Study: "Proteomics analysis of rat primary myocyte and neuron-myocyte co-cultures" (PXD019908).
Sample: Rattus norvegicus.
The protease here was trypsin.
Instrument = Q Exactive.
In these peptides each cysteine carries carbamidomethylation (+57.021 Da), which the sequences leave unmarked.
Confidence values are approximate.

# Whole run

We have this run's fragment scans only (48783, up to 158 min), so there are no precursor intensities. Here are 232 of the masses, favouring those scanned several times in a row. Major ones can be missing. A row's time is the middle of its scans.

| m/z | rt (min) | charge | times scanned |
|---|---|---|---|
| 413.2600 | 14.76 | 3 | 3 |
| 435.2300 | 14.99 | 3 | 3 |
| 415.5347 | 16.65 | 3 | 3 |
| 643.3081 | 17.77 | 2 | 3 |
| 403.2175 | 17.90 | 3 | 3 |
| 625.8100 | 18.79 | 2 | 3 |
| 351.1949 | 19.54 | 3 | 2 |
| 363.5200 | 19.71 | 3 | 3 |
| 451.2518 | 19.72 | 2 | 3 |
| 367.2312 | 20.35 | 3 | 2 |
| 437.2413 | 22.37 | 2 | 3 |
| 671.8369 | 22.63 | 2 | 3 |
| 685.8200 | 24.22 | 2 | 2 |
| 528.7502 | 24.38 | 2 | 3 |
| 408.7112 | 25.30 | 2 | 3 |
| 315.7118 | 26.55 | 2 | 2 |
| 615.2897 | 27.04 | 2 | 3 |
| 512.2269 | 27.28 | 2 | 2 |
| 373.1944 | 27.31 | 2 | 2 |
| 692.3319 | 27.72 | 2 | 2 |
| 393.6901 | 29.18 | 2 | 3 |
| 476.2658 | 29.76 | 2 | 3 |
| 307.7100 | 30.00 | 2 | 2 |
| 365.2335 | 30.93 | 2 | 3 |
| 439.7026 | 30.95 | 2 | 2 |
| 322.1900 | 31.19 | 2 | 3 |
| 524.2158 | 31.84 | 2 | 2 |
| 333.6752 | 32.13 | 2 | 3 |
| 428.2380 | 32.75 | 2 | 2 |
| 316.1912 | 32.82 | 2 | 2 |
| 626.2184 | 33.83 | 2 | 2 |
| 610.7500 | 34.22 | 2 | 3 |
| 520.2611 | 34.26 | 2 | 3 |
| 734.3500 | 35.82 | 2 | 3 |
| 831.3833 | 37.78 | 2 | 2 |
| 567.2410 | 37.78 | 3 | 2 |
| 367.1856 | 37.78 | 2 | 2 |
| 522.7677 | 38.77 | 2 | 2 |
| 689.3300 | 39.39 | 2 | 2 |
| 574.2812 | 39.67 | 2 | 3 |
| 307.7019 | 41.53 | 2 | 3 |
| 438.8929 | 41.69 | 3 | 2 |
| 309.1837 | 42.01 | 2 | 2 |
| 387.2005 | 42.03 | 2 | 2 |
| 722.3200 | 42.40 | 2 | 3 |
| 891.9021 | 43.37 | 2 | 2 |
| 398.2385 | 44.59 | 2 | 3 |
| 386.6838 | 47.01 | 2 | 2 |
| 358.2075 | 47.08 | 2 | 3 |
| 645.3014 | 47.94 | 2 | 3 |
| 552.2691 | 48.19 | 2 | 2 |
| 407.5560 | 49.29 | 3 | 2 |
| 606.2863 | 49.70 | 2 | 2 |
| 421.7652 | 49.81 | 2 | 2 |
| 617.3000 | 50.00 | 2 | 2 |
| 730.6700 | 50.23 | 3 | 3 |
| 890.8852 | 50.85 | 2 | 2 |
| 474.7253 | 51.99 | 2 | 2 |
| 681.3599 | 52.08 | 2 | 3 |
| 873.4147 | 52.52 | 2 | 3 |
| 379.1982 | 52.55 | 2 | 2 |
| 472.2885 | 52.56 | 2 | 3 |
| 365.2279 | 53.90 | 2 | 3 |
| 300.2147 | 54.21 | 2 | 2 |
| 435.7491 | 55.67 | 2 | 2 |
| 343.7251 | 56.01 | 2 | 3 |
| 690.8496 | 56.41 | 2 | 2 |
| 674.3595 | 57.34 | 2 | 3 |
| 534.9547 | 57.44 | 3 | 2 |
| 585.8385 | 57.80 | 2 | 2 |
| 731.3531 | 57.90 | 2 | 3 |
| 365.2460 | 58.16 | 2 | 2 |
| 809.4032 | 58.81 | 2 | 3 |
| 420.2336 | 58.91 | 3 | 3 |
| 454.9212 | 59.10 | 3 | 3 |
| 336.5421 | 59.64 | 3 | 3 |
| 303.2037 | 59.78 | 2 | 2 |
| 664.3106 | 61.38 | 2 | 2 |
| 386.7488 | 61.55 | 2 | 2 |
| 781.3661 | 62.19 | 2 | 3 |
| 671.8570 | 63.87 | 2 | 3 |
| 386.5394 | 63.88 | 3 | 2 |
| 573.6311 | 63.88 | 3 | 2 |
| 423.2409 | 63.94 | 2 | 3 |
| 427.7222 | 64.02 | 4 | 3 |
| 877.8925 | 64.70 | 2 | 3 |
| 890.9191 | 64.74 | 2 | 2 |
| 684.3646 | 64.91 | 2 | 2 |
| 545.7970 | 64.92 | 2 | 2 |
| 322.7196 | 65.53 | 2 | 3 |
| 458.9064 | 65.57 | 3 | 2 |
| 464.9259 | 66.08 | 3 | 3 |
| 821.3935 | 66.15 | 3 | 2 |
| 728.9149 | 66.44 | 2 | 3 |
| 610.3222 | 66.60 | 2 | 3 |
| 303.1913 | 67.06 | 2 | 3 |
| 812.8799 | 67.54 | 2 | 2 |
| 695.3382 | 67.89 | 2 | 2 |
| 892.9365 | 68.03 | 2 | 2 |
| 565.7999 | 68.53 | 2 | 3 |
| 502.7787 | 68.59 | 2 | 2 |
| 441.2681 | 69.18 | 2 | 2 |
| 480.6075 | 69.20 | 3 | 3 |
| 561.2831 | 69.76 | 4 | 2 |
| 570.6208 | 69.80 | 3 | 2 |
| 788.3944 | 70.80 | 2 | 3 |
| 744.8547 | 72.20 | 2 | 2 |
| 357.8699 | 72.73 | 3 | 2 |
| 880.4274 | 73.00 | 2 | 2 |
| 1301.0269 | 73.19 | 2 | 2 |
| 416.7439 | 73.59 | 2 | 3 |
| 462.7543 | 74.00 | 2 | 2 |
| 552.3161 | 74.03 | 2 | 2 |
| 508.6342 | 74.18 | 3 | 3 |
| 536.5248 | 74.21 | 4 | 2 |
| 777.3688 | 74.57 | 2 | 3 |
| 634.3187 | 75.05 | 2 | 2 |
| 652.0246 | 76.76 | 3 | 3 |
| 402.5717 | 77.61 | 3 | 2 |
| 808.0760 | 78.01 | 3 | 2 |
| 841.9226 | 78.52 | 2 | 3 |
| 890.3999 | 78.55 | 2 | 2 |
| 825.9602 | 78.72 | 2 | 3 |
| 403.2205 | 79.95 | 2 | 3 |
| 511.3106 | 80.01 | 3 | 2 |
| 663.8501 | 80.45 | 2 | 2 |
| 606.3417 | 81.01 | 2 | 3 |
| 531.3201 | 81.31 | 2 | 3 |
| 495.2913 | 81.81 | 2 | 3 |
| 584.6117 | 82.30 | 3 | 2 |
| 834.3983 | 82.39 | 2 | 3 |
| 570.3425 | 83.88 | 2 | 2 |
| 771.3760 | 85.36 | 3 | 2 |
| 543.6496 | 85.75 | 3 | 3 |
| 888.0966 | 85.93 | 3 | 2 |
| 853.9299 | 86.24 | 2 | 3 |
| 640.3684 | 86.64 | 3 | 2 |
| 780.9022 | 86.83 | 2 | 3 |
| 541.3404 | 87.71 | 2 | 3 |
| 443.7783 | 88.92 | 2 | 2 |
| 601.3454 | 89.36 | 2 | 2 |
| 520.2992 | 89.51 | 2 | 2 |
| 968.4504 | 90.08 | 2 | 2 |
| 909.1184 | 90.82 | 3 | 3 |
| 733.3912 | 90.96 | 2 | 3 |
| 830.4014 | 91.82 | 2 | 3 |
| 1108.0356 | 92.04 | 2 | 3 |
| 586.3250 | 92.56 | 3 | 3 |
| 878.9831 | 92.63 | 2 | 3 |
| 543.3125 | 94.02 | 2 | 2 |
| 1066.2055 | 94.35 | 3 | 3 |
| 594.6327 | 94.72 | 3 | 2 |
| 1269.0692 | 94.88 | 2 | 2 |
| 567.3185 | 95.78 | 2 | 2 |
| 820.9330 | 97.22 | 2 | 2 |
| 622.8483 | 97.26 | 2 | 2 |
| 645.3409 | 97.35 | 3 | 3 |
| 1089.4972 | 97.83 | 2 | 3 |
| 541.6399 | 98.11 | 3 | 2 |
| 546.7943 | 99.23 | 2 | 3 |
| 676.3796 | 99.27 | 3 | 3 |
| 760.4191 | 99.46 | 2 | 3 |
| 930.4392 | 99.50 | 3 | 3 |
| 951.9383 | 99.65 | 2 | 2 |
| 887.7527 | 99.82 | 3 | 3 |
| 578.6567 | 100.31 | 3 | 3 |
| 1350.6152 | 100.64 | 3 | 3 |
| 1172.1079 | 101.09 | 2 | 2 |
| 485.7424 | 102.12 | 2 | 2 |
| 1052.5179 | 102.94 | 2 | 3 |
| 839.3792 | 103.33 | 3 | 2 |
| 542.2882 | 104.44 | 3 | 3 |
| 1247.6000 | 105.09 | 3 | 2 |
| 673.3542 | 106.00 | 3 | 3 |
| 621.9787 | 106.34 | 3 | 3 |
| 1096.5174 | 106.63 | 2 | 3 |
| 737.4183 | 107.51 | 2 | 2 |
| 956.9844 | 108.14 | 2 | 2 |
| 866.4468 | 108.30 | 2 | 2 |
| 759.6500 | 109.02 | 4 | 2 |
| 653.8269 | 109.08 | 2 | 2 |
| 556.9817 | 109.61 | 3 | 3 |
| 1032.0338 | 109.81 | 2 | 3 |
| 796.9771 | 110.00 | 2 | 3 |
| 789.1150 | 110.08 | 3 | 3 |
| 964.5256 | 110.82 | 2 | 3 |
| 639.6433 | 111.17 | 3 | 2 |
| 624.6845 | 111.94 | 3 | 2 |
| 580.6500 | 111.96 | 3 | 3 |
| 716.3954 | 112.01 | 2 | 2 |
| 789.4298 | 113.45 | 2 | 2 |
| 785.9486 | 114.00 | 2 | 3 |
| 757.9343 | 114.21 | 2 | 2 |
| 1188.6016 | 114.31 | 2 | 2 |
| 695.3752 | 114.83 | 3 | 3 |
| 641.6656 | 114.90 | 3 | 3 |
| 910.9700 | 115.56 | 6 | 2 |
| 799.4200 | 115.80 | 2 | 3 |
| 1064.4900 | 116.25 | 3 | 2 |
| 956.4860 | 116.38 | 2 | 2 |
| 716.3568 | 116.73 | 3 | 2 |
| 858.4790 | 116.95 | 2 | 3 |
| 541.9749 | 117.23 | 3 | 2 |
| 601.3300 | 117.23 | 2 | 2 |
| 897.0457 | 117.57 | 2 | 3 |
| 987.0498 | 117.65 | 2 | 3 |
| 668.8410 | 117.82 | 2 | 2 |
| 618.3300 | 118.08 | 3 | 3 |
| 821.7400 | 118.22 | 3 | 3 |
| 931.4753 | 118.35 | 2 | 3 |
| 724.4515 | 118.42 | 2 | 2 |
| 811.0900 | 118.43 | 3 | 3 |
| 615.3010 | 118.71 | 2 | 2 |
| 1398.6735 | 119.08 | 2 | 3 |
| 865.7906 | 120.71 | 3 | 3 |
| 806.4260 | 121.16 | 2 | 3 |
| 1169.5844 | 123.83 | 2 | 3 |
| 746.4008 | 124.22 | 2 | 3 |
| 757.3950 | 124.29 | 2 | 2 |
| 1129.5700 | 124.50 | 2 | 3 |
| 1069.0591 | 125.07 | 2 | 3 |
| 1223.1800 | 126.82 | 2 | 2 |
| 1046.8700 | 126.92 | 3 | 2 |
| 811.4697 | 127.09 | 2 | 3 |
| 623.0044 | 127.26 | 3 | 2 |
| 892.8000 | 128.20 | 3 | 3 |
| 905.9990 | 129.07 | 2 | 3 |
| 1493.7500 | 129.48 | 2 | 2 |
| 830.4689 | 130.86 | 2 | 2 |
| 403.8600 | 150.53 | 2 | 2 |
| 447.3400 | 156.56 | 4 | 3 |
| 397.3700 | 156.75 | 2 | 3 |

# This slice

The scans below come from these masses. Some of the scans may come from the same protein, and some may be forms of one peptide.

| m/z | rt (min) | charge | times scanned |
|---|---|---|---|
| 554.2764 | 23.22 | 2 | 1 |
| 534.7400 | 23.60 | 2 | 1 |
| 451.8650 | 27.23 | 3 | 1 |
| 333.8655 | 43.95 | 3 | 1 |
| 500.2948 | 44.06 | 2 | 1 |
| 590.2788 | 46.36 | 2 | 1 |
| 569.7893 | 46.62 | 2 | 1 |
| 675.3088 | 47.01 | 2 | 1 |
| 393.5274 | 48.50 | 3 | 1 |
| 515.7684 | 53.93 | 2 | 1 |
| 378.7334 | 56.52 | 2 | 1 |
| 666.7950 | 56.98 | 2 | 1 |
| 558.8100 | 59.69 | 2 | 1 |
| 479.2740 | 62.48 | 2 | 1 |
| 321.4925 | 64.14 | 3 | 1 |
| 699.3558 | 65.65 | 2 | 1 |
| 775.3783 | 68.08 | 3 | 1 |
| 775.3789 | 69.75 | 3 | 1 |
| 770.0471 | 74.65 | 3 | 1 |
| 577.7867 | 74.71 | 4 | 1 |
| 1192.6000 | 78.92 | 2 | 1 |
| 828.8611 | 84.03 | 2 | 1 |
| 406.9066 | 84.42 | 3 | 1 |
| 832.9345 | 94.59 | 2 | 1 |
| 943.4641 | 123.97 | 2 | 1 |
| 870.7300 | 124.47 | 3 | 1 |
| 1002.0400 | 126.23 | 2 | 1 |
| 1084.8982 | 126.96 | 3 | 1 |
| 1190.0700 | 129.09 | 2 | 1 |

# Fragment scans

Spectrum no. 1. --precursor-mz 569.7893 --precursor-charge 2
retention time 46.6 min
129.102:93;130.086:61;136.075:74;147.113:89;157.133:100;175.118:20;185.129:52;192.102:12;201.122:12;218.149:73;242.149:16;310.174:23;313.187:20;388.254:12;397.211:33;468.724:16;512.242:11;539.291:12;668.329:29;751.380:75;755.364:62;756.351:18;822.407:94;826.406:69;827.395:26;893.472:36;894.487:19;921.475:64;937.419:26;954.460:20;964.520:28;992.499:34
Match: ALQASVGN(+0.98)SYK 98%
Protein: Lysosome-associated membrane glycoprotein 1 (Lamp1, P14562)
Interpreted peaks:
129.102:93 y1-H2O;130.086:61 y1-NH3;136.075:74 immonium Y;147.113:89 y1;157.133:100 a2;175.118:20 ?;185.129:52 b2;192.102:12 ?;201.122:12 ?;218.149:73 ?;242.149:16 int LQ;310.174:23 y2;313.187:20 b3;388.254:12 ?;397.211:33 y3;468.724:16 y9-H2O²⁺;512.242:11 y4;539.291:12 ?;668.329:29 y6;751.380:75 ?;755.364:62 y7;756.351:18 ?;822.407:94 ?;826.406:69 y8;827.395:26 ?;893.472:36 ?;894.487:19 ?;921.475:64 ?;937.419:26 y9-NH3;954.460:20 y9;964.520:28 ?;992.499:34 ?

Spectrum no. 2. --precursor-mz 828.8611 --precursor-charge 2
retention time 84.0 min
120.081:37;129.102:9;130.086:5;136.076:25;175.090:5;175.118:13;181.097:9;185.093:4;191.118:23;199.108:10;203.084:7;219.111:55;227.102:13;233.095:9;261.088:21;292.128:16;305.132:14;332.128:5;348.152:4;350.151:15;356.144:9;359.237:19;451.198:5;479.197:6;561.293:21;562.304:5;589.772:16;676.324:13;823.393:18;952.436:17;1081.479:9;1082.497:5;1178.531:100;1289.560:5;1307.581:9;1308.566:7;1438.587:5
Match: FAMEPEEFDSDALR 99%
Protein: a variant or close relative of Protein disulfide-isomerase A4 (Pdia4, P38659)
Interpreted peaks:
120.081:37 immonium F;129.102:9 ?;130.086:5 ?;136.076:25 ?;175.090:5 int AM-CO;175.118:13 y1;181.097:9 ?;185.093:4 ?;191.118:23 a2;199.108:10 int EP-CO;203.084:7 int AM;219.111:55 b2;227.102:13 int EP;233.095:9 int ME-CO;261.088:21 int ME;292.128:16 ?;305.132:14 ?;332.128:5 int AME;348.152:4 ?;350.151:15 b3;356.144:9 int EPE;359.237:19 y3;451.198:5 a4;479.197:6 b4;561.293:21 y5;562.304:5 ?;589.772:16 y10²⁺;676.324:13 y6;823.393:18 y7;952.436:17 y8;1081.479:9 y9;1082.497:5 ?;1178.531:100 y10;1289.560:5 y11-H2O;1307.581:9 y11;1308.566:7 ?;1438.587:5 y12

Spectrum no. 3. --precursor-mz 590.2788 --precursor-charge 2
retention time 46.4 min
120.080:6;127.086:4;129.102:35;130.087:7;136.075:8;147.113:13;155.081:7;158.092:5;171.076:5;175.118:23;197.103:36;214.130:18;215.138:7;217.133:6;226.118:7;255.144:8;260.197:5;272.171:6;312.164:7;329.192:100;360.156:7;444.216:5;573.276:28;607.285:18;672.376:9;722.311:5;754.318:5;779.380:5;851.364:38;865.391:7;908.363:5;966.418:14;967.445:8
Match: GRPFDYN(+0.98)GPR 99%
Protein: Protein disulfide-isomerase A4 (Pdia4, P38659)
Interpreted peaks:
120.080:6 immonium F;127.086:4 int GP-CO;129.102:35 ?;130.087:7 ?;136.075:8 immonium Y;147.113:13 ?;155.081:7 int GP;158.092:5 y1-NH3;171.076:5 ?;175.118:23 y1;197.103:36 b2-NH3;214.130:18 b2;215.138:7 ?;217.133:6 ?;226.118:7 ?;255.144:8 y2-NH3;260.197:5 ?;272.171:6 y2;312.164:7 y3-NH3;329.192:100 y3;360.156:7 b6-NH3²⁺;444.216:5 y4;573.276:28 b5;607.285:18 y5;672.376:9 ?;722.311:5 y6;754.318:5 ?;779.380:5 ?;851.364:38 b7;865.391:7 ?;908.363:5 ?;966.418:14 y8;967.445:8 ?

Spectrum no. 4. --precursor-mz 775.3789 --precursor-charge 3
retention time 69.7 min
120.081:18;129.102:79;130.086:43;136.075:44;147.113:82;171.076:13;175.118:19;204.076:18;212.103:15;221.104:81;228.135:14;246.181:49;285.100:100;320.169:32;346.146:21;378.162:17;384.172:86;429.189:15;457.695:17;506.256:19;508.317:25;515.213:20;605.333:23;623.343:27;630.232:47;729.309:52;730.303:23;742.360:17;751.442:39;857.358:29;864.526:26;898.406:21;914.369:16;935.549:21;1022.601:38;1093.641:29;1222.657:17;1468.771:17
Match: M(+15.99)HVMDVQGSTEASAIKDYVVK 99%
Protein: Protein disulfide-isomerase A4 (Pdia4, P38659)
Interpreted peaks:
120.081:18 ?;129.102:79 y1-H2O;130.086:43 y1-NH3;136.075:44 immonium Y;147.113:82 y1;171.076:13 ?;175.118:19 ?;204.076:18 ?;212.103:15 ?;221.104:81 b2-CH4SO;228.135:14 int VQ;246.181:49 y2;285.100:100 b2;320.169:32 ?;346.146:21 int VMD;378.162:17 ?;384.172:86 b3;429.189:15 b7²⁺;457.695:17 b8²⁺;506.256:19 ?;508.317:25 y4;515.213:20 b4;605.333:23 y5-H2O;623.343:27 y5;630.232:47 b5;729.309:52 b6;730.303:23 ?;742.360:17 ?;751.442:39 y6;857.358:29 b7;864.526:26 y7;898.406:21 ?;914.369:16 b8;935.549:21 y8;1022.601:38 y9;1093.641:29 y10;1222.657:17 y11;1468.771:17 ?

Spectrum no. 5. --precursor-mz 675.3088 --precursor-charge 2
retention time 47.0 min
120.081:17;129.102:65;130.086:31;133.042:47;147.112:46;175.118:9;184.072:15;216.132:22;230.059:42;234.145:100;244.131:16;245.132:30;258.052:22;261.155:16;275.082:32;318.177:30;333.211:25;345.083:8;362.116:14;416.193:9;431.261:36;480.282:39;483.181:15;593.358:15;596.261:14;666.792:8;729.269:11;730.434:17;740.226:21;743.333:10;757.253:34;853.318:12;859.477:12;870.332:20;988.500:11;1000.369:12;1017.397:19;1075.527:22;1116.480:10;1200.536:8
Match: CNSEEHIFVSK 99%
Protein: Lysosome-associated membrane glycoprotein 1 (Lamp1, P14562)
Interpreted peaks:
120.081:17 immonium F;129.102:65 y1-H2O;130.086:31 y1-NH3;133.042:47 a1;147.112:46 y1;175.118:9 ?;184.072:15 ?;216.132:22 y2-H2O;230.059:42 ?;234.145:100 y2;244.131:16 ?;245.132:30 ?;258.052:22 b2-NH3;261.155:16 ?;275.082:32 b2;318.177:30 ?;333.211:25 y3;345.083:8 b3-NH3;362.116:14 b3;416.193:9 ?;431.261:36 ?;480.282:39 y4;483.181:15 int SEEH;593.358:15 y5;596.261:14 ?;666.792:8 prec-NH3²⁺;729.269:11 ?;730.434:17 y6;740.226:21 b6-NH3;743.333:10 ?;757.253:34 b6;853.318:12 b7-NH3;859.477:12 y7;870.332:20 b7;988.500:11 y8;1000.369:12 b8-NH3;1017.397:19 b8;1075.527:22 y9;1116.480:10 b9;1200.536:8 ?

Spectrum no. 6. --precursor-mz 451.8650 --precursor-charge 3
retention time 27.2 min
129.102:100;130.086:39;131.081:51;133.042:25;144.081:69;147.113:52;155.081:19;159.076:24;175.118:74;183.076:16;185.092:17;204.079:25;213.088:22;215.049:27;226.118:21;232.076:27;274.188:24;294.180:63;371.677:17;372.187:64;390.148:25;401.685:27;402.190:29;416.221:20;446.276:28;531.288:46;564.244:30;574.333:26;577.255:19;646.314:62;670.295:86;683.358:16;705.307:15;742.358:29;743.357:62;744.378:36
Match: not identified

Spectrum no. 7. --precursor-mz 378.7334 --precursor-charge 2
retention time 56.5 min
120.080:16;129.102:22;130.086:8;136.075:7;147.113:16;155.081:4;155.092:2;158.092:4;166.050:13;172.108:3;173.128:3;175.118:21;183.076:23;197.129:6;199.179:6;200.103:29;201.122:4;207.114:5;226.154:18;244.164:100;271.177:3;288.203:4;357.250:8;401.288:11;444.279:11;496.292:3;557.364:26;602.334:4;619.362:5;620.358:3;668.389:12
Match: AQLSLPK 99%
Protein: NAD(P)(+)--arginine ADP-ribosyltransferase (Art3, A0A8I6A9H4)
Interpreted peaks:
120.080:16 ?;129.102:22 y1-H2O;130.086:8 y1-NH3;136.075:7 ?;147.113:16 y1;155.081:4 ?;155.092:2 ?;158.092:4 ?;166.050:13 ?;172.108:3 a2;173.128:3 int LS-CO;175.118:21 ?;183.076:23 b2-NH3;197.129:6 ?;199.179:6 ?;200.103:29 b2;201.122:4 int LS;207.114:5 ?;226.154:18 y2-H2O;244.164:100 y2;271.177:3 ?;288.203:4 ?;357.250:8 y3;401.288:11 ?;444.279:11 y4;496.292:3 ?;557.364:26 y5;602.334:4 ?;619.362:5 ?;620.358:3 ?;668.389:12 ?

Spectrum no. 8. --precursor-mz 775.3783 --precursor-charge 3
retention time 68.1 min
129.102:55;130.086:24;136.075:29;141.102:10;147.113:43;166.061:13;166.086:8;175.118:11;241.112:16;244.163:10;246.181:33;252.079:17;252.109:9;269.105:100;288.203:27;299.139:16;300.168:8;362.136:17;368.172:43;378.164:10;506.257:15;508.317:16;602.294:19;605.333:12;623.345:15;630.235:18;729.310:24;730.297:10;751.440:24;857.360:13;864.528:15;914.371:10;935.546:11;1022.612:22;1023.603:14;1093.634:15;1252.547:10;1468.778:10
The same precursor as scan 4, but 2 min earlier. A modification may sit on another residue here, which would move the fragments between the two sites. The peaks in common include that scan's y1, y2, y4, y5, y6, y7, y8 and y10.
Match: MHVM(+15.99)DVQGSTEASAIKDYVVK 99%
Protein: Protein disulfide-isomerase A4 (Pdia4, P38659)
Interpreted peaks:
129.102:55 y1-H2O;130.086:24 y1-NH3;136.075:29 immonium Y;141.102:10 ?;147.113:43 y1;166.061:13 ?;166.086:8 ?;175.118:11 ?;241.112:16 a2;244.163:10 ?;246.181:33 y2;252.079:17 ?;252.109:9 ?;269.105:100 b2;288.203:27 ?;299.139:16 ?;300.168:8 ?;362.136:17 int VM(+15.99)D;368.172:43 b3;378.164:10 int DYV;506.257:15 ?;508.317:16 y4;602.294:19 ?;605.333:12 y5-H2O;623.345:15 y5;630.235:18 b5;729.310:24 b6;730.297:10 ?;751.440:24 y6;857.360:13 b7;864.528:15 y7;914.371:10 b8;935.546:11 y8;1022.612:22 ?;1023.603:14 ?;1093.634:15 y10;1252.547:10 ?;1468.778:10 ?

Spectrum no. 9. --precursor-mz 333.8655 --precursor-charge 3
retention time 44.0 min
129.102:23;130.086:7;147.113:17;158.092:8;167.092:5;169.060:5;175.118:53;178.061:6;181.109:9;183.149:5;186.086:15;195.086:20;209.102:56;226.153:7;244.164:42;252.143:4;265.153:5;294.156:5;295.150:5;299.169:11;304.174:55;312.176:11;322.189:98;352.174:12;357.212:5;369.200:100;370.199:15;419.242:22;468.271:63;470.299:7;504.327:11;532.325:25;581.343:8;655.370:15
Match: HALPLVGHR 99%
Protein: Protein disulfide-isomerase A4 (Pdia4, P38659)
Interpreted peaks:
129.102:23 ?;130.086:7 ?;147.113:17 ?;158.092:8 y1-NH3;167.092:5 int GH-CO;169.060:5 ?;175.118:53 y1;178.061:6 ?;181.109:9 a2;183.149:5 ?;186.086:15 ?;195.086:20 int GH;209.102:56 b2;226.153:7 ?;244.164:42 ?;252.143:4 ?;265.153:5 ?;294.156:5 int VGH;295.150:5 y2-NH3;299.169:11 ?;304.174:55 b3-H2O;312.176:11 y2;322.189:98 b3;352.174:12 y3-NH3;357.212:5 ?;369.200:100 y3;370.199:15 ?;419.242:22 b4;468.271:63 y4;470.299:7 ?;504.327:11 a5;532.325:25 b5;581.343:8 y5;655.370:15 ?

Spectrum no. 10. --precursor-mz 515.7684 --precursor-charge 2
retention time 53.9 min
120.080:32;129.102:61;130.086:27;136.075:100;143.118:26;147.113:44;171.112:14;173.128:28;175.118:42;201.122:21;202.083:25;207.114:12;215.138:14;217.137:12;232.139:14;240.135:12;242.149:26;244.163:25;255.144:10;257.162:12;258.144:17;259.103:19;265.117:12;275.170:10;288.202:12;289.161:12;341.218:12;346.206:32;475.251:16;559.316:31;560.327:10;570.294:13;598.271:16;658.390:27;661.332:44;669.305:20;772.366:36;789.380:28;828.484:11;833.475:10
Match: AGIQWEAQK 99%
Protein: NAD(P)(+)--arginine ADP-ribosyltransferase (Art3, A0A8I6A9H4)
Interpreted peaks:
120.080:32 ?;129.102:61 y1-H2O;130.086:27 y1-NH3;136.075:100 ?;143.118:26 ?;147.113:44 y1;171.112:14 ?;173.128:28 ?;175.118:42 ?;201.122:21 ?;202.083:25 ?;207.114:12 ?;215.138:14 ?;217.137:12 ?;232.139:14 ?;240.135:12 ?;242.149:26 b3;244.163:25 ?;255.144:10 ?;257.162:12 y2-H2O;258.144:17 y2-NH3;259.103:19 ?;265.117:12 ?;275.170:10 y2;288.202:12 ?;289.161:12 ?;341.218:12 ?;346.206:32 y3;475.251:16 y4;559.316:31 ?;560.327:10 ?;570.294:13 ?;598.271:16 ?;658.390:27 ?;661.332:44 y5;669.305:20 ?;772.366:36 y6-NH3;789.380:28 y6;828.484:11 ?;833.475:10 ?

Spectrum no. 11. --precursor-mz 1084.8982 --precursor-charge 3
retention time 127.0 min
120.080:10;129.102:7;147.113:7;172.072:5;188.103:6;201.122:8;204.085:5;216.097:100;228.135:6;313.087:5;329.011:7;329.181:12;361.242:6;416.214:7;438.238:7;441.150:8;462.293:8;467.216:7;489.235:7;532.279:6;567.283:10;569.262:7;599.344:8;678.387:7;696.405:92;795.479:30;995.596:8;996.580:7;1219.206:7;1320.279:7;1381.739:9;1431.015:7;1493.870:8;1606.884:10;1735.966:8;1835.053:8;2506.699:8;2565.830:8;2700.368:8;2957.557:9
Match: TNLSSVSDCVQQVVELLQEQSIVPHTTIK 90%
Protein: 3'-phosphoadenosine 5'-phosphosulfate synthase 2 (Papss2, F7FL77)
Interpreted peaks:
120.080:10 ?;129.102:7 y1-H2O;147.113:7 y1;172.072:5 ?;188.103:6 a2;201.122:8 int LS;204.085:5 ?;216.097:100 b2;228.135:6 int NL;313.087:5 ?;329.011:7 ?;329.181:12 b3;361.242:6 y3;416.214:7 b4;438.238:7 ?;441.150:8 ?;462.293:8 y4;467.216:7 ?;489.235:7 ?;532.279:6 ?;567.283:10 ?;569.262:7 ?;599.344:8 y5;678.387:7 y6-H2O;696.405:92 y6;795.479:30 y7;995.596:8 y9;996.580:7 ?;1219.206:7 ?;1320.279:7 ?;1381.739:9 ?;1431.015:7 ?;1493.870:8 ?;1606.884:10 ?;1735.966:8 y15;1835.053:8 y16;2506.699:8 ?;2565.830:8 ?;2700.368:8 ?;2957.557:9 ?

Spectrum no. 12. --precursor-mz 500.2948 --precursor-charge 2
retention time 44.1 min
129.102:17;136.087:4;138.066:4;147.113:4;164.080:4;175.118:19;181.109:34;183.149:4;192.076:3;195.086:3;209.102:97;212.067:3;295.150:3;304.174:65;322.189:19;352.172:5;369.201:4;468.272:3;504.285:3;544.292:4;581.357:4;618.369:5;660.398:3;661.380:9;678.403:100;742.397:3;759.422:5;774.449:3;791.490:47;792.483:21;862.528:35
The same neutral mass as scan 9, at another charge and at about the same time. Recurring here: that scan's b2, b3, y1, y3, y4 and y5.
Match: HALPLVGHR 99%
Protein: Protein disulfide-isomerase A4 (Pdia4, P38659)
Interpreted peaks:
129.102:17 ?;136.087:4 ?;138.066:4 ?;147.113:4 ?;164.080:4 ?;175.118:19 y1;181.109:34 a2;183.149:4 ?;192.076:3 ?;195.086:3 int GH;209.102:97 b2;212.067:3 ?;295.150:3 y2-NH3;304.174:65 b3-H2O;322.189:19 b3;352.172:5 y3-NH3;369.201:4 y3;468.272:3 y4;504.285:3 ?;544.292:4 ?;581.357:4 y5;618.369:5 ?;660.398:3 ?;661.380:9 y6-NH3;678.403:100 y6;742.397:3 ?;759.422:5 ?;774.449:3 y7-NH3;791.490:47 y7;792.483:21 ?;862.528:35 y8

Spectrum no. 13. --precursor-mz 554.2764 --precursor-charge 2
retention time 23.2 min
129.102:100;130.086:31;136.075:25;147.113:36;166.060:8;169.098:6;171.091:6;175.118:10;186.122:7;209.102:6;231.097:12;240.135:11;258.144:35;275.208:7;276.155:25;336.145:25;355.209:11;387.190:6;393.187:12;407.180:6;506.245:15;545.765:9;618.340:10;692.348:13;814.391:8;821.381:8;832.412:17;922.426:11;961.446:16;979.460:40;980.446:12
Match: KGTESVTEEK 99%
Protein: Signal transducer and activator of transcription (Stat6, A0ABK0M257)
Interpreted peaks:
129.102:100 y1-H2O;130.086:31 y1-NH3;136.075:25 ?;147.113:36 y1;166.060:8 ?;169.098:6 b2-NH3;171.091:6 ?;175.118:10 ?;186.122:7 b2;209.102:6 ?;231.097:12 int TE;240.135:11 ?;258.144:35 y2-H2O;275.208:7 ?;276.155:25 y2;336.145:25 ?;355.209:11 ?;387.190:6 y3-H2O;393.187:12 ?;407.180:6 ?;506.245:15 y4;545.765:9 prec-NH3²⁺;618.340:10 ?;692.348:13 y6;814.391:8 b8-H2O;821.381:8 y7;832.412:17 b8;922.426:11 y8;961.446:16 b9;979.460:40 y9;980.446:12 ?

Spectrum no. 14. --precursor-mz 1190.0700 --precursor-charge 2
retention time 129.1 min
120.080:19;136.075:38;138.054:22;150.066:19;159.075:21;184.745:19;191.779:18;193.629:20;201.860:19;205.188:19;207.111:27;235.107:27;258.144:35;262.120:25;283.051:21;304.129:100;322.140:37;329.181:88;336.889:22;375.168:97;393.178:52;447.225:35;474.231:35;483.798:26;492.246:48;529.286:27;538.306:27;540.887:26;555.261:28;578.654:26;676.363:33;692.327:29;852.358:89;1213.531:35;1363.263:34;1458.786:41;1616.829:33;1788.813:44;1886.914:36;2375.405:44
Match: AYSAVVFDSLIN(+0.98)FVCHTCFK 55%; AYSAVVFDSLINFVCHTCFK picked at isotope +1 35%
The extra dalton could be deamidation or an isotope peak.
Protein: [histone H3]-lysine(4) N-trimethyltransferase (Smyd1, A6IA68)
Interpreted peaks for the first candidate:
120.080:19 immonium F;136.075:38 immonium Y;138.054:22 ?;150.066:19 ?;159.075:21 int SA;184.745:19 ?;191.779:18 ?;193.629:20 ?;201.860:19 ?;205.188:19 ?;207.111:27 a2;235.107:27 b2;258.144:35 int SAV;262.120:25 ?;283.051:21 ?;304.129:100 b3-H2O;322.140:37 b3;329.181:88 ?;336.889:22 ?;375.168:97 b4-H2O;393.178:52 b4;447.225:35 ?;474.231:35 b5-H2O;483.798:26 ?;492.246:48 b5;529.286:27 ?;538.306:27 ?;540.887:26 ?;555.261:28 y4;578.654:26 ?;676.363:33 ?;692.327:29 y5;852.358:89 y6;1213.531:35 y9;1363.263:34 ?;1458.786:41 ?;1616.829:33 ?;1788.813:44 y14;1886.914:36 ?;2375.405:44 ?

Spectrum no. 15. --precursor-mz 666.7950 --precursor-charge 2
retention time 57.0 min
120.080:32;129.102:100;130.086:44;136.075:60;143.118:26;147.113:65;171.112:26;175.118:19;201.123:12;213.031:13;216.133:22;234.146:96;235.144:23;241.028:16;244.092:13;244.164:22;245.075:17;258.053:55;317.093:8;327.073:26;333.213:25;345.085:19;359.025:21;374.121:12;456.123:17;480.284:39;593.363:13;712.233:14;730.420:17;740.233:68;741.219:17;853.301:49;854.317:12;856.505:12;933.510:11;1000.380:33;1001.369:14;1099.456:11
Compared with scan 5, the neutral mass is about 17.03 Da lighter. Shared peaks include that scan's y1, y2, y3, y4, y5 and y6. Shifted by that mass: that scan's b2 to 258.053, b3 to 345.085, b6 to 740.233, b7 to 853.301, b8 to 1000.380.
Match: CN(-17.03)SEEHIFVSK 75%
Protein: Lysosome-associated membrane glycoprotein 1 (Lamp1, P14562), if the peptide is right
Interpreted peaks:
120.080:32 immonium F;129.102:100 y1-H2O;130.086:44 y1-NH3;136.075:60 ?;143.118:26 ?;147.113:65 y1;171.112:26 ?;175.118:19 ?;201.123:12 ?;213.031:13 ?;216.133:22 y2-H2O;234.146:96 y2;235.144:23 ?;241.028:16 b2-NH3;244.092:13 ?;244.164:22 ?;245.075:17 ?;258.053:55 b2;317.093:8 a3;327.073:26 b3-H2O;333.213:25 y3;345.085:19 b3;359.025:21 ?;374.121:12 ?;456.123:17 b4-H2O;480.284:39 y4;593.363:13 y5;712.233:14 a6;730.420:17 y6;740.233:68 b6;741.219:17 ?;853.301:49 b7;854.317:12 ?;856.505:12 ?;933.510:11 ?;1000.380:33 b8;1001.369:14 ?;1099.456:11 b9

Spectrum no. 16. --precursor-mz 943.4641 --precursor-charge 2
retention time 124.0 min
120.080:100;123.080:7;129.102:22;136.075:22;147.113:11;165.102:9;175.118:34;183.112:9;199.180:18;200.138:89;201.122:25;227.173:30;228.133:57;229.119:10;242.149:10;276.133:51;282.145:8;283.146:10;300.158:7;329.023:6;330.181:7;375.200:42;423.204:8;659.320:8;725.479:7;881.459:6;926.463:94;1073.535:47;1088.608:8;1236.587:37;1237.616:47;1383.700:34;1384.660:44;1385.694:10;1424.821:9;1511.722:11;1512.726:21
Match: NLFQFYFPAVYYASR 99%
Protein: Glucose-6-phosphatase 3 (G6pc3, Q6AZ83)
Interpreted peaks:
120.080:100 immonium F;123.080:7 ?;129.102:22 ?;136.075:22 immonium Y;147.113:11 ?;165.102:9 ?;175.118:34 y1;183.112:9 ?;199.180:18 ?;200.138:89 a2;201.122:25 ?;227.173:30 ?;228.133:57 b2;229.119:10 ?;242.149:10 ?;276.133:51 int FQ;282.145:8 ?;283.146:10 ?;300.158:7 ?;329.023:6 ?;330.181:7 ?;375.200:42 b3;423.204:8 ?;659.320:8 y5;725.479:7 ?;881.459:6 ?;926.463:94 y8;1073.535:47 y9;1088.608:8 ?;1236.587:37 y10;1237.616:47 ?;1383.700:34 ?;1384.660:44 ?;1385.694:10 ?;1424.821:9 ?;1511.722:11 y12;1512.726:21 ?

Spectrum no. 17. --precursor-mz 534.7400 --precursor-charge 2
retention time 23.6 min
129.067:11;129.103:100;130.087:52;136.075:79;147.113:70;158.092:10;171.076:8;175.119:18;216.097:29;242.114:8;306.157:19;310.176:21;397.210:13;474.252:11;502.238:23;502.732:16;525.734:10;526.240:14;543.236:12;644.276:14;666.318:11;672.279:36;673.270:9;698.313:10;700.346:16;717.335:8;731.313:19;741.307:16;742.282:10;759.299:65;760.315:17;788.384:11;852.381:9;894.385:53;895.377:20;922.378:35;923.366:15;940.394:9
Match: RPCEESYK 99%
Protein: NAD(P)(+)--arginine ADP-ribosyltransferase (Art3, A0A8I6A9H4)
Interpreted peaks:
129.067:11 ?;129.103:100 y1-H2O;130.087:52 y1-NH3;136.075:79 immonium Y;147.113:70 y1;158.092:10 ?;171.076:8 ?;175.119:18 ?;216.097:29 ?;242.114:8 ?;306.157:19 ?;310.176:21 y2;397.210:13 y3;474.252:11 ?;502.238:23 ?;502.732:16 ?;525.734:10 prec-H2O²⁺;526.240:14 ?;543.236:12 b4;644.276:14 ?;666.318:11 ?;672.279:36 b5;673.270:9 ?;698.313:10 ?;700.346:16 ?;717.335:8 ?;731.313:19 ?;741.307:16 b6-H2O;742.282:10 b6-NH3;759.299:65 ?;760.315:17 ?;788.384:11 ?;852.381:9 ?;894.385:53 a7;895.377:20 ?;922.378:35 b7;923.366:15 ?;940.394:9 ?

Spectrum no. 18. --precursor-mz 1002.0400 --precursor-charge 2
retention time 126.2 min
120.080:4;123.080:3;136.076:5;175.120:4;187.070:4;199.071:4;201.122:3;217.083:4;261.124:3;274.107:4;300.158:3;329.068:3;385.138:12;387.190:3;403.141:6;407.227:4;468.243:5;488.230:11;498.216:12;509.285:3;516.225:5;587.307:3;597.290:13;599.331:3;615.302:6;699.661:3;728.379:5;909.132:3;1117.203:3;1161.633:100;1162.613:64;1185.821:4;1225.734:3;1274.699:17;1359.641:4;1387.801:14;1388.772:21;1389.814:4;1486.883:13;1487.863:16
Match: ESEGIVLIPLSEVFQVSR picked at isotope +1 90%
Protein: NAD(P)(+)--arginine ADP-ribosyltransferase (Art3, A0A8I6A9H4)
Interpreted peaks:
120.080:4 immonium F;123.080:3 ?;136.076:5 ?;175.120:4 y1;187.070:4 ?;199.071:4 b2-H2O;201.122:3 int LS;217.083:4 b2;261.124:3 ?;274.107:4 int SEG;300.158:3 int EGI;329.068:3 ?;385.138:12 b4-H2O;387.190:3 int SEGI;403.141:6 b4;407.227:4 ?;468.243:5 ?;488.230:11 ?;498.216:12 b5-H2O;509.285:3 ?;516.225:5 b5;587.307:3 a6;597.290:13 b6-H2O;599.331:3 ?;615.302:6 b6;699.661:3 ?;728.379:5 b7;909.132:3 ?;1117.203:3 ?;1161.633:100 y10;1162.613:64 ?;1185.821:4 ?;1225.734:3 ?;1274.699:17 y11;1359.641:4 ?;1387.801:14 y12;1388.772:21 ?;1389.814:4 ?;1486.883:13 y13;1487.863:16 ?

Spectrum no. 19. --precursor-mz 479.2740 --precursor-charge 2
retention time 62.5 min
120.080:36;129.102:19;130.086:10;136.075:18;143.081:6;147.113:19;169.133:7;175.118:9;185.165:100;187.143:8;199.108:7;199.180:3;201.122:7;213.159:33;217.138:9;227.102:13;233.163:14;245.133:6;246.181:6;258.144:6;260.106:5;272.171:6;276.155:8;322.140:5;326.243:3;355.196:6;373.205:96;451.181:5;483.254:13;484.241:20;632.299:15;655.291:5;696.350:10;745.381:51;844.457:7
Match: LVLMQPEK 99%
Protein: Protein disulfide-isomerase A4 (Pdia4, P38659)
Interpreted peaks:
120.080:36 ?;129.102:19 y1-H2O;130.086:10 y1-NH3;136.075:18 ?;143.081:6 ?;147.113:19 y1;169.133:7 ?;175.118:9 ?;185.165:100 a2;187.143:8 ?;199.108:7 int PE-CO;199.180:3 ?;201.122:7 ?;213.159:33 b2;217.138:9 int LM-CO;227.102:13 int PE;233.163:14 ?;245.133:6 int LM;246.181:6 ?;258.144:6 y2-H2O;260.106:5 int MQ;272.171:6 ?;276.155:8 y2;322.140:5 ?;326.243:3 b3;355.196:6 y3-H2O;373.205:96 y3;451.181:5 ?;483.254:13 y4-H2O;484.241:20 y4-NH3;632.299:15 y5;655.291:5 ?;696.350:10 ?;745.381:51 y6;844.457:7 y7

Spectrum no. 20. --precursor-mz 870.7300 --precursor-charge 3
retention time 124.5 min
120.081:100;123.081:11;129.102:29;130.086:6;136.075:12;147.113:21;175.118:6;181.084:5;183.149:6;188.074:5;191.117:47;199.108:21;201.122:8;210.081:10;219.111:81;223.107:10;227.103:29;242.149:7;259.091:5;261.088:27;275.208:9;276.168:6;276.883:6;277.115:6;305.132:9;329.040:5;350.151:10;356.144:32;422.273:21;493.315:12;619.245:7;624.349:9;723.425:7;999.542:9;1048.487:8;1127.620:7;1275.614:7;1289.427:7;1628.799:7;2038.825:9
Match: FAMEPEEFDSDALQEFVMAFKK picked at isotope +1 85%
Protein: Protein disulfide-isomerase A4 (Pdia4, P38659)
Interpreted peaks:
120.081:100 immonium F;123.081:11 ?;129.102:29 y1-H2O;130.086:6 y1-NH3;136.075:12 ?;147.113:21 y1;175.118:6 ?;181.084:5 ?;183.149:6 ?;188.074:5 ?;191.117:47 a2;199.108:21 int EP-CO;201.122:8 ?;210.081:10 ?;219.111:81 b2;223.107:10 ?;227.103:29 int EP;242.149:7 int LQ;259.091:5 int EE;261.088:27 int ME;275.208:9 y2;276.168:6 ?;276.883:6 ?;277.115:6 ?;305.132:9 ?;329.040:5 ?;350.151:10 b3;356.144:32 int EPE;422.273:21 y3;493.315:12 y4;619.245:7 ?;624.349:9 y5;723.425:7 y6;999.542:9 y8;1048.487:8 ?;1127.620:7 ?;1275.614:7 ?;1289.427:7 ?;1628.799:7 y14;2038.825:9 ?

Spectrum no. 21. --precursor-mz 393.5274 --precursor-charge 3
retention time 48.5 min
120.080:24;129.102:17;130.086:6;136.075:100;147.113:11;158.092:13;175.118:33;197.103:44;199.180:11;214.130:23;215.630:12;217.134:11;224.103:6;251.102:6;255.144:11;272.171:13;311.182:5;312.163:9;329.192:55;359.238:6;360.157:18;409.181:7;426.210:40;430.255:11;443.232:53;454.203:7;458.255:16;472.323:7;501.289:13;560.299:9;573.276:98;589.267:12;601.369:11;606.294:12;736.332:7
Relative to scan 3, the neutral mass is about 0.98 Da lighter. The peaks in common include that scan's b2, b5, y1, y2 and y3. Shifted by that mass: that scan's y4 to 443.232, y5 to 606.294.
Match: GRPFDYNGPR 99%
Protein: Protein disulfide-isomerase A4 (Pdia4, P38659)
Interpreted peaks:
120.080:24 immonium F;129.102:17 ?;130.086:6 ?;136.075:100 immonium Y;147.113:11 ?;158.092:13 y1-NH3;175.118:33 y1;197.103:44 b2-NH3;199.180:11 ?;214.130:23 b2;215.630:12 ?;217.134:11 ?;224.103:6 ?;251.102:6 ?;255.144:11 y2-NH3;272.171:13 y2;311.182:5 b3;312.163:9 y3-NH3;329.192:55 y3;359.238:6 ?;360.157:18 b6-NH3²⁺;409.181:7 ?;426.210:40 y4-NH3;430.255:11 a4;443.232:53 y4;454.203:7 b8²⁺;458.255:16 b4;472.323:7 ?;501.289:13 ?;560.299:9 ?;573.276:98 b5;589.267:12 y5-NH3;601.369:11 ?;606.294:12 y5;736.332:7 b6

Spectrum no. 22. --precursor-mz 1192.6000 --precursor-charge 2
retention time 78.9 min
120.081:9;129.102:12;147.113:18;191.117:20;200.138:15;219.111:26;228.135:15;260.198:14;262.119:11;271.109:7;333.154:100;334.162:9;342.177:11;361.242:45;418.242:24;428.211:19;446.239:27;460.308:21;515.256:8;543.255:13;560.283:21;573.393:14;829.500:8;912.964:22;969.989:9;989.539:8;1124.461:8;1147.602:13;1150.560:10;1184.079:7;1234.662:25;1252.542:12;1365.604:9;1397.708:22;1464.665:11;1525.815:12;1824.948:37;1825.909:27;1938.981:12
Match: AFNINPSDKYSGTCGAQLVTLK 99%
Protein: Lysosome-associated membrane glycoprotein 1 (Lamp1, P14562)
Interpreted peaks:
120.081:9 immonium F;129.102:12 y1-H2O;147.113:18 y1;191.117:20 a2;200.138:15 int NI-CO;219.111:26 b2;228.135:15 int NI;260.198:14 y2;262.119:11 int FN;271.109:7 ?;333.154:100 b3;334.162:9 ?;342.177:11 int NIN;361.242:45 y3;418.242:24 a4;428.211:19 int PSDK;446.239:27 b4;460.308:21 y4;515.256:8 ?;543.255:13 b5-NH3;560.283:21 b5;573.393:14 y5;829.500:8 y8;912.964:22 y17²⁺;969.989:9 y18²⁺;989.539:8 y9;1124.461:8 ?;1147.602:13 y11;1150.560:10 b10;1184.079:7 prec-NH3²⁺;1234.662:25 y12;1252.542:12 ?;1365.604:9 ?;1397.708:22 y13;1464.665:11 ?;1525.815:12 y14;1824.948:37 y17;1825.909:27 ?;1938.981:12 y18

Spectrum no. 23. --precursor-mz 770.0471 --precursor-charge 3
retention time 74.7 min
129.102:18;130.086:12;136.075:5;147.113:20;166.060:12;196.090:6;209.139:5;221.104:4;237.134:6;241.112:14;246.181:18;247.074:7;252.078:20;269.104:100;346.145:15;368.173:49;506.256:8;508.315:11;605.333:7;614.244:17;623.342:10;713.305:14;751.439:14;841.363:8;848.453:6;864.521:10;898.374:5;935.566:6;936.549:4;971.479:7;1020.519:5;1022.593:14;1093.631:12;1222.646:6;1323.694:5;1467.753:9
Against scan 8, the neutral mass is about 15.99 Da lighter. Recurring here: that scan's y1, y2, y4, y5, y6, y7, y8 and y10. Moved by the same mass: that scan's b5 to 614.244, b6 to 713.305, b7 to 841.363, b8 to 898.374.
Match: MHVMDVQGSTEASAIKDYVVK 99%
Protein: Protein disulfide-isomerase A4 (Pdia4, P38659)
Interpreted peaks:
129.102:18 y1-H2O;130.086:12 y1-NH3;136.075:5 immonium Y;147.113:20 y1;166.060:12 ?;196.090:6 ?;209.139:5 int HV-CO;221.104:4 ?;237.134:6 int HV;241.112:14 a2;246.181:18 y2;247.074:7 int MD;252.078:20 ?;269.104:100 b2;346.145:15 int VMD;368.173:49 b3;506.256:8 ?;508.315:11 y4;605.333:7 y5-H2O;614.244:17 b5;623.342:10 y5;713.305:14 b6;751.439:14 y6;841.363:8 b7;848.453:6 ?;864.521:10 y7;898.374:5 b8;935.566:6 y8;936.549:4 ?;971.479:7 ?;1020.519:5 y19²⁺;1022.593:14 y9;1093.631:12 y10;1222.646:6 y11;1323.694:5 y12;1467.753:9 y14

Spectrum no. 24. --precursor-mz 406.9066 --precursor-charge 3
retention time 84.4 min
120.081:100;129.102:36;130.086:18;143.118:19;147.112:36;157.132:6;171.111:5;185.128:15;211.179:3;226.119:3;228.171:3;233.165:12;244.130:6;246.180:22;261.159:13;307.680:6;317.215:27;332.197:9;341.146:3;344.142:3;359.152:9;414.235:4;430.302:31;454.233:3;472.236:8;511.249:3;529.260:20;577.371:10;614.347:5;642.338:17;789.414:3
Match: GLKDDLFLAVK 99%
Protein: [histone H3]-lysine(4) N-trimethyltransferase (Smyd1, A6IA68)
Interpreted peaks:
120.081:100 immonium F;129.102:36 y1-H2O;130.086:18 y1-NH3;143.118:19 a2;147.112:36 y1;157.132:6 int LA-CO;171.111:5 b2;185.128:15 int LA;211.179:3 ?;226.119:3 ?;228.171:3 y2-H2O;233.165:12 int LF-CO;244.130:6 int KD;246.180:22 y2;261.159:13 int LF;307.680:6 ?;317.215:27 y3;332.197:9 int FLA;341.146:3 ?;344.142:3 int DDL;359.152:9 int KDD;414.235:4 b4;430.302:31 y4;454.233:3 ?;472.236:8 int LKDD;511.249:3 b5-H2O;529.260:20 b5;577.371:10 y5;614.347:5 a6;642.338:17 b6;789.414:3 b7

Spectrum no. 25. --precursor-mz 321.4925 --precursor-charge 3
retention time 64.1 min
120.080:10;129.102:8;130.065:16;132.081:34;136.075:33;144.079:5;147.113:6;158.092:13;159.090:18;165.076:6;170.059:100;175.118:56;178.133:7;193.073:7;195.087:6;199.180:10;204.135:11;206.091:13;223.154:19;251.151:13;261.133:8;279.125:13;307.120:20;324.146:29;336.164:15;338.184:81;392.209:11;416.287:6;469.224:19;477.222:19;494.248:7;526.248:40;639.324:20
Match: WHLGMYR 99%
Protein: Arylsulfatase B (Arsb, P50430)
Interpreted peaks:
120.080:10 ?;129.102:8 ?;130.065:16 ?;132.081:34 ?;136.075:33 immonium Y;144.079:5 ?;147.113:6 ?;158.092:13 y1-NH3;159.090:18 immonium W;165.076:6 ?;170.059:100 ?;175.118:56 y1;178.133:7 ?;193.073:7 ?;195.087:6 ?;199.180:10 ?;204.135:11 ?;206.091:13 ?;223.154:19 int HL-CO;251.151:13 int HL;261.133:8 ?;279.125:13 ?;307.120:20 ?;324.146:29 b2;336.164:15 ?;338.184:81 y2;392.209:11 ?;416.287:6 ?;469.224:19 y3;477.222:19 ?;494.248:7 b4;526.248:40 y4;639.324:20 y5

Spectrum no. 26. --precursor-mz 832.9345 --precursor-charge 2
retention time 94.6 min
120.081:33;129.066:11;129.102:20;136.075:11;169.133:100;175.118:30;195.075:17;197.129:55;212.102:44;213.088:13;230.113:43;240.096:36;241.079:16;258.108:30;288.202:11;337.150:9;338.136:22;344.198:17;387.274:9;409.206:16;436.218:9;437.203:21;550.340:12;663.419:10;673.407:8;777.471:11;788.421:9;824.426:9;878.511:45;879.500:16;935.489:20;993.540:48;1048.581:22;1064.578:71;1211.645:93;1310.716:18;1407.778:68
Match: QEPVFADTNLYVLR 99%
Protein: [histone H3]-lysine(4) N-trimethyltransferase (Smyd1, A6IA68)
Interpreted peaks:
120.081:33 immonium F;129.066:11 ?;129.102:20 ?;136.075:11 immonium Y;169.133:100 int PV-CO;175.118:30 y1;195.075:17 ?;197.129:55 int PV;212.102:44 ?;213.088:13 ?;230.113:43 a2;240.096:36 b2-H2O;241.079:16 b2-NH3;258.108:30 b2;288.202:11 y2;337.150:9 b3-H2O;338.136:22 b3-NH3;344.198:17 int PVF;387.274:9 y3;409.206:16 ?;436.218:9 b4-H2O;437.203:21 b4-NH3;550.340:12 y4;663.419:10 y5;673.407:8 ?;777.471:11 y6;788.421:9 ?;824.426:9 prec-NH3²⁺;878.511:45 y7;879.500:16 ?;935.489:20 ?;993.540:48 y8;1048.581:22 ?;1064.578:71 y9;1211.645:93 y10;1310.716:18 y11;1407.778:68 y12

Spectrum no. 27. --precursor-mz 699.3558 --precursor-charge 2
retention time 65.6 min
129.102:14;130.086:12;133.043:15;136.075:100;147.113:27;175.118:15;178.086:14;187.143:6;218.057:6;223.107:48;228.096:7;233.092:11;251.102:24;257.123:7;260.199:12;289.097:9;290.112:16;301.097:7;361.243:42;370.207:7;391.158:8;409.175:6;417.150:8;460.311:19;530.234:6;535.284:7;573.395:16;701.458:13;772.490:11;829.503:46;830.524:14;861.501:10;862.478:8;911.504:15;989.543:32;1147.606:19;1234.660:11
Against scan 22, this peptide measures about 986.49 Da lighter. The peaks in common include scan 22's y2, y3, y4, y5, y8, y9, y11 and y12.
Match: YSGTCGAQLVTLK 99%
Protein: Lysosome-associated membrane glycoprotein 1 (Lamp1, P14562)
Interpreted peaks:
129.102:14 y1-H2O;130.086:12 y1-NH3;133.043:15 immonium C(cam);136.075:100 immonium Y;147.113:27 y1;175.118:15 ?;178.086:14 ?;187.143:6 ?;218.057:6 int CG;223.107:48 a2;228.096:7 ?;233.092:11 b2-H2O;251.102:24 b2;257.123:7 int GAQ;260.199:12 y2;289.097:9 int CGA;290.112:16 b3-H2O;301.097:7 ?;361.243:42 y3;370.207:7 int GAQL;391.158:8 b4-H2O;409.175:6 b4;417.150:8 ?;460.311:19 y4;530.234:6 ?;535.284:7 ?;573.395:16 y5;701.458:13 y6;772.490:11 y7;829.503:46 y8;830.524:14 ?;861.501:10 ?;862.478:8 ?;911.504:15 ?;989.543:32 y9;1147.606:19 y11;1234.660:11 y12

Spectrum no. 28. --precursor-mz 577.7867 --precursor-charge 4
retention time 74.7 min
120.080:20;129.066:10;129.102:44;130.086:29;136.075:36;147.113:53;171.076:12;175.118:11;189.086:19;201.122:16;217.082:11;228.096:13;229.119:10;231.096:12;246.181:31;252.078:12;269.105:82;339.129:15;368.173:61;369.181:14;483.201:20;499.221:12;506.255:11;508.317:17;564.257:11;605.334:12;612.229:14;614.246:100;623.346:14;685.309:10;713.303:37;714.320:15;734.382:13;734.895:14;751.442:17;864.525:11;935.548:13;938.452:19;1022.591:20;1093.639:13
Same neutral mass as scan 23, at another charge and at about the same time. The peaks in common include that scan's y2, y4, y5, y6, y7, y8, y9 and y10.
Match: MHVMDVQGSTEASAIKDYVVK 99%
Protein: Protein disulfide-isomerase A4 (Pdia4, P38659)
Interpreted peaks:
120.080:20 ?;129.066:10 ?;129.102:44 y1-H2O;130.086:29 y1-NH3;136.075:36 immonium Y;147.113:53 y1;171.076:12 int ST-H2O;175.118:11 ?;189.086:19 int ST;201.122:16 ?;217.082:11 ?;228.096:13 ?;229.119:10 ?;231.096:12 int TE;246.181:31 y2;252.078:12 ?;269.105:82 b2;339.129:15 ?;368.173:61 b3;369.181:14 ?;483.201:20 int HVMD;499.221:12 b4;506.255:11 ?;508.317:17 y4;564.257:11 ?;605.334:12 y5-H2O;612.229:14 ?;614.246:100 b5;623.346:14 y5;685.309:10 ?;713.303:37 b6;714.320:15 ?;734.382:13 y14²⁺;734.895:14 ?;751.442:17 y6;864.525:11 y7;935.548:13 y8;938.452:19 ?;1022.591:20 y9;1093.639:13 y10

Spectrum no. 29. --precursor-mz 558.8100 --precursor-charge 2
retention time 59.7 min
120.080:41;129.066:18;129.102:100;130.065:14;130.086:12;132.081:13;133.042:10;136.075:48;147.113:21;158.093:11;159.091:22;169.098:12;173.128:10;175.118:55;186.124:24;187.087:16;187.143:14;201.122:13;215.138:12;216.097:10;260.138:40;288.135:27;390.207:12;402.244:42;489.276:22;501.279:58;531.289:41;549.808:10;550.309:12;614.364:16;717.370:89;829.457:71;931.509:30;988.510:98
Match: KGTLWEGGIR 99%
Protein: Arylsulfatase B (Arsb, P50430)
Interpreted peaks:
120.080:41 ?;129.066:18 ?;129.102:100 ?;130.065:14 ?;130.086:12 ?;132.081:13 ?;133.042:10 ?;136.075:48 ?;147.113:21 ?;158.093:11 y1-NH3;159.091:22 immonium W;169.098:12 b2-NH3;173.128:10 ?;175.118:55 y1;186.124:24 b2;187.087:16 ?;187.143:14 int TL-CO;201.122:13 ?;215.138:12 int TL;216.097:10 ?;260.138:40 ?;288.135:27 ?;390.207:12 ?;402.244:42 y4;489.276:22 ?;501.279:58 ?;531.289:41 y5;549.808:10 prec-H2O²⁺;550.309:12 prec-NH3²⁺;614.364:16 ?;717.370:89 y6;829.457:71 ?;931.509:30 y8;988.510:98 y9

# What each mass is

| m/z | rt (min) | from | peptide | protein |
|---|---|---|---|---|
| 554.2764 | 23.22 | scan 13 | KGTESVTEEK | Stat6 |
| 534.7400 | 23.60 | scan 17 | RPCEESYK | Art3 |
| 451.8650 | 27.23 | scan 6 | unknown | - |
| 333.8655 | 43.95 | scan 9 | HALPLVGHR | Pdia4 |
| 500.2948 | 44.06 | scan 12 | HALPLVGHR | Pdia4 |
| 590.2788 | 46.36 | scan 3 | GRPFDYN(+0.98)GPR | Pdia4 |
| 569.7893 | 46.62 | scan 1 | ALQASVGN(+0.98)SYK | Lamp1 |
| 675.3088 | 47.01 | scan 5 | CNSEEHIFVSK | Lamp1 |
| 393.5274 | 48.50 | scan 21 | GRPFDYNGPR | Pdia4 |
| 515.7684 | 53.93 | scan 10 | AGIQWEAQK | Art3 |
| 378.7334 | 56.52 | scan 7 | AQLSLPK | Art3 |
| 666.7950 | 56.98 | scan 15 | CN(-17.03)SEEHIFVSK (uncertain) | Lamp1, if the peptide is right |
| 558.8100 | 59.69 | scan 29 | KGTLWEGGIR | Arsb |
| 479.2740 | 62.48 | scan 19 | LVLMQPEK | Pdia4 |
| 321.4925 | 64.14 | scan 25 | WHLGMYR | Arsb |
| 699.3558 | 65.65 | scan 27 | YSGTCGAQLVTLK | Lamp1 |
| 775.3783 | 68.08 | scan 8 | MHVM(+15.99)DVQGSTEASAIKDYVVK | Pdia4 |
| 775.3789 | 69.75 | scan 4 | M(+15.99)HVMDVQGSTEASAIKDYVVK | Pdia4 |
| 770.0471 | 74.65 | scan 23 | MHVMDVQGSTEASAIKDYVVK | Pdia4 |
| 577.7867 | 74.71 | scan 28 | MHVMDVQGSTEASAIKDYVVK | Pdia4 |
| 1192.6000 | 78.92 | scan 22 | AFNINPSDKYSGTCGAQLVTLK | Lamp1 |
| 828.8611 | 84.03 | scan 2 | FAMEPEEFDSDALR | a variant or close relative of Pdia4 |
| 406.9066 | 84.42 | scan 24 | GLKDDLFLAVK | Smyd1 |
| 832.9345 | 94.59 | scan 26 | QEPVFADTNLYVLR | Smyd1 |
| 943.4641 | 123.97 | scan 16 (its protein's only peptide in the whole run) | NLFQFYFPAVYYASR | G6pc3 (rests on one peptide) |
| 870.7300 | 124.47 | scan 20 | FAMEPEEFDSDALQEFVMAFKK picked at isotope +1 | Pdia4 |
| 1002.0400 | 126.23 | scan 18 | ESEGIVLIPLSEVFQVSR picked at isotope +1 | Art3 |
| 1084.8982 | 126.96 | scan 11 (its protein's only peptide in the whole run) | TNLSSVSDCVQQVVELLQEQSIVPHTTIK | Papss2 (rests on one peptide) |
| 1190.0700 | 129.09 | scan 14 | AYSAVVFDSLIN(+0.98)FVCHTCFK (uncertain) | Smyd1 |

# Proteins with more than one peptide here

- Scans 1, 5, 22 and 27: 4 peptides of Lysosome-associated membrane glycoprotein 1 (Lamp1, P14562). These scans cover residues 247-268 and 317-338 of its 407 residues. Scan 15 may belong here too.
- Scans 2, 3, 4, 8, 9, 12, 19, 20, 21, 23 and 28: 6 peptides of Protein disulfide-isomerase A4 (Pdia4, P38659) or of its close relatives.
- Scans 7, 10, 17 and 18: 4 peptides of NAD(P)(+)--arginine ADP-ribosyltransferase (Art3, A0A8I6A9H4). These scans cover residues 132-147, 210-217 and 276-293 of its 433 residues.
- Scans 14, 24 and 26: 3 peptides of [histone H3]-lysine(4) N-trimethyltransferase (Smyd1, A6IA68). These scans cover residues 38-57, 282-292 and 339-352 of its 490 residues.
- Scans 25 and 29: 2 peptides of Arylsulfatase B (Arsb, P50430). These scans cover residues 141-147 and 313-322 of its 528 residues.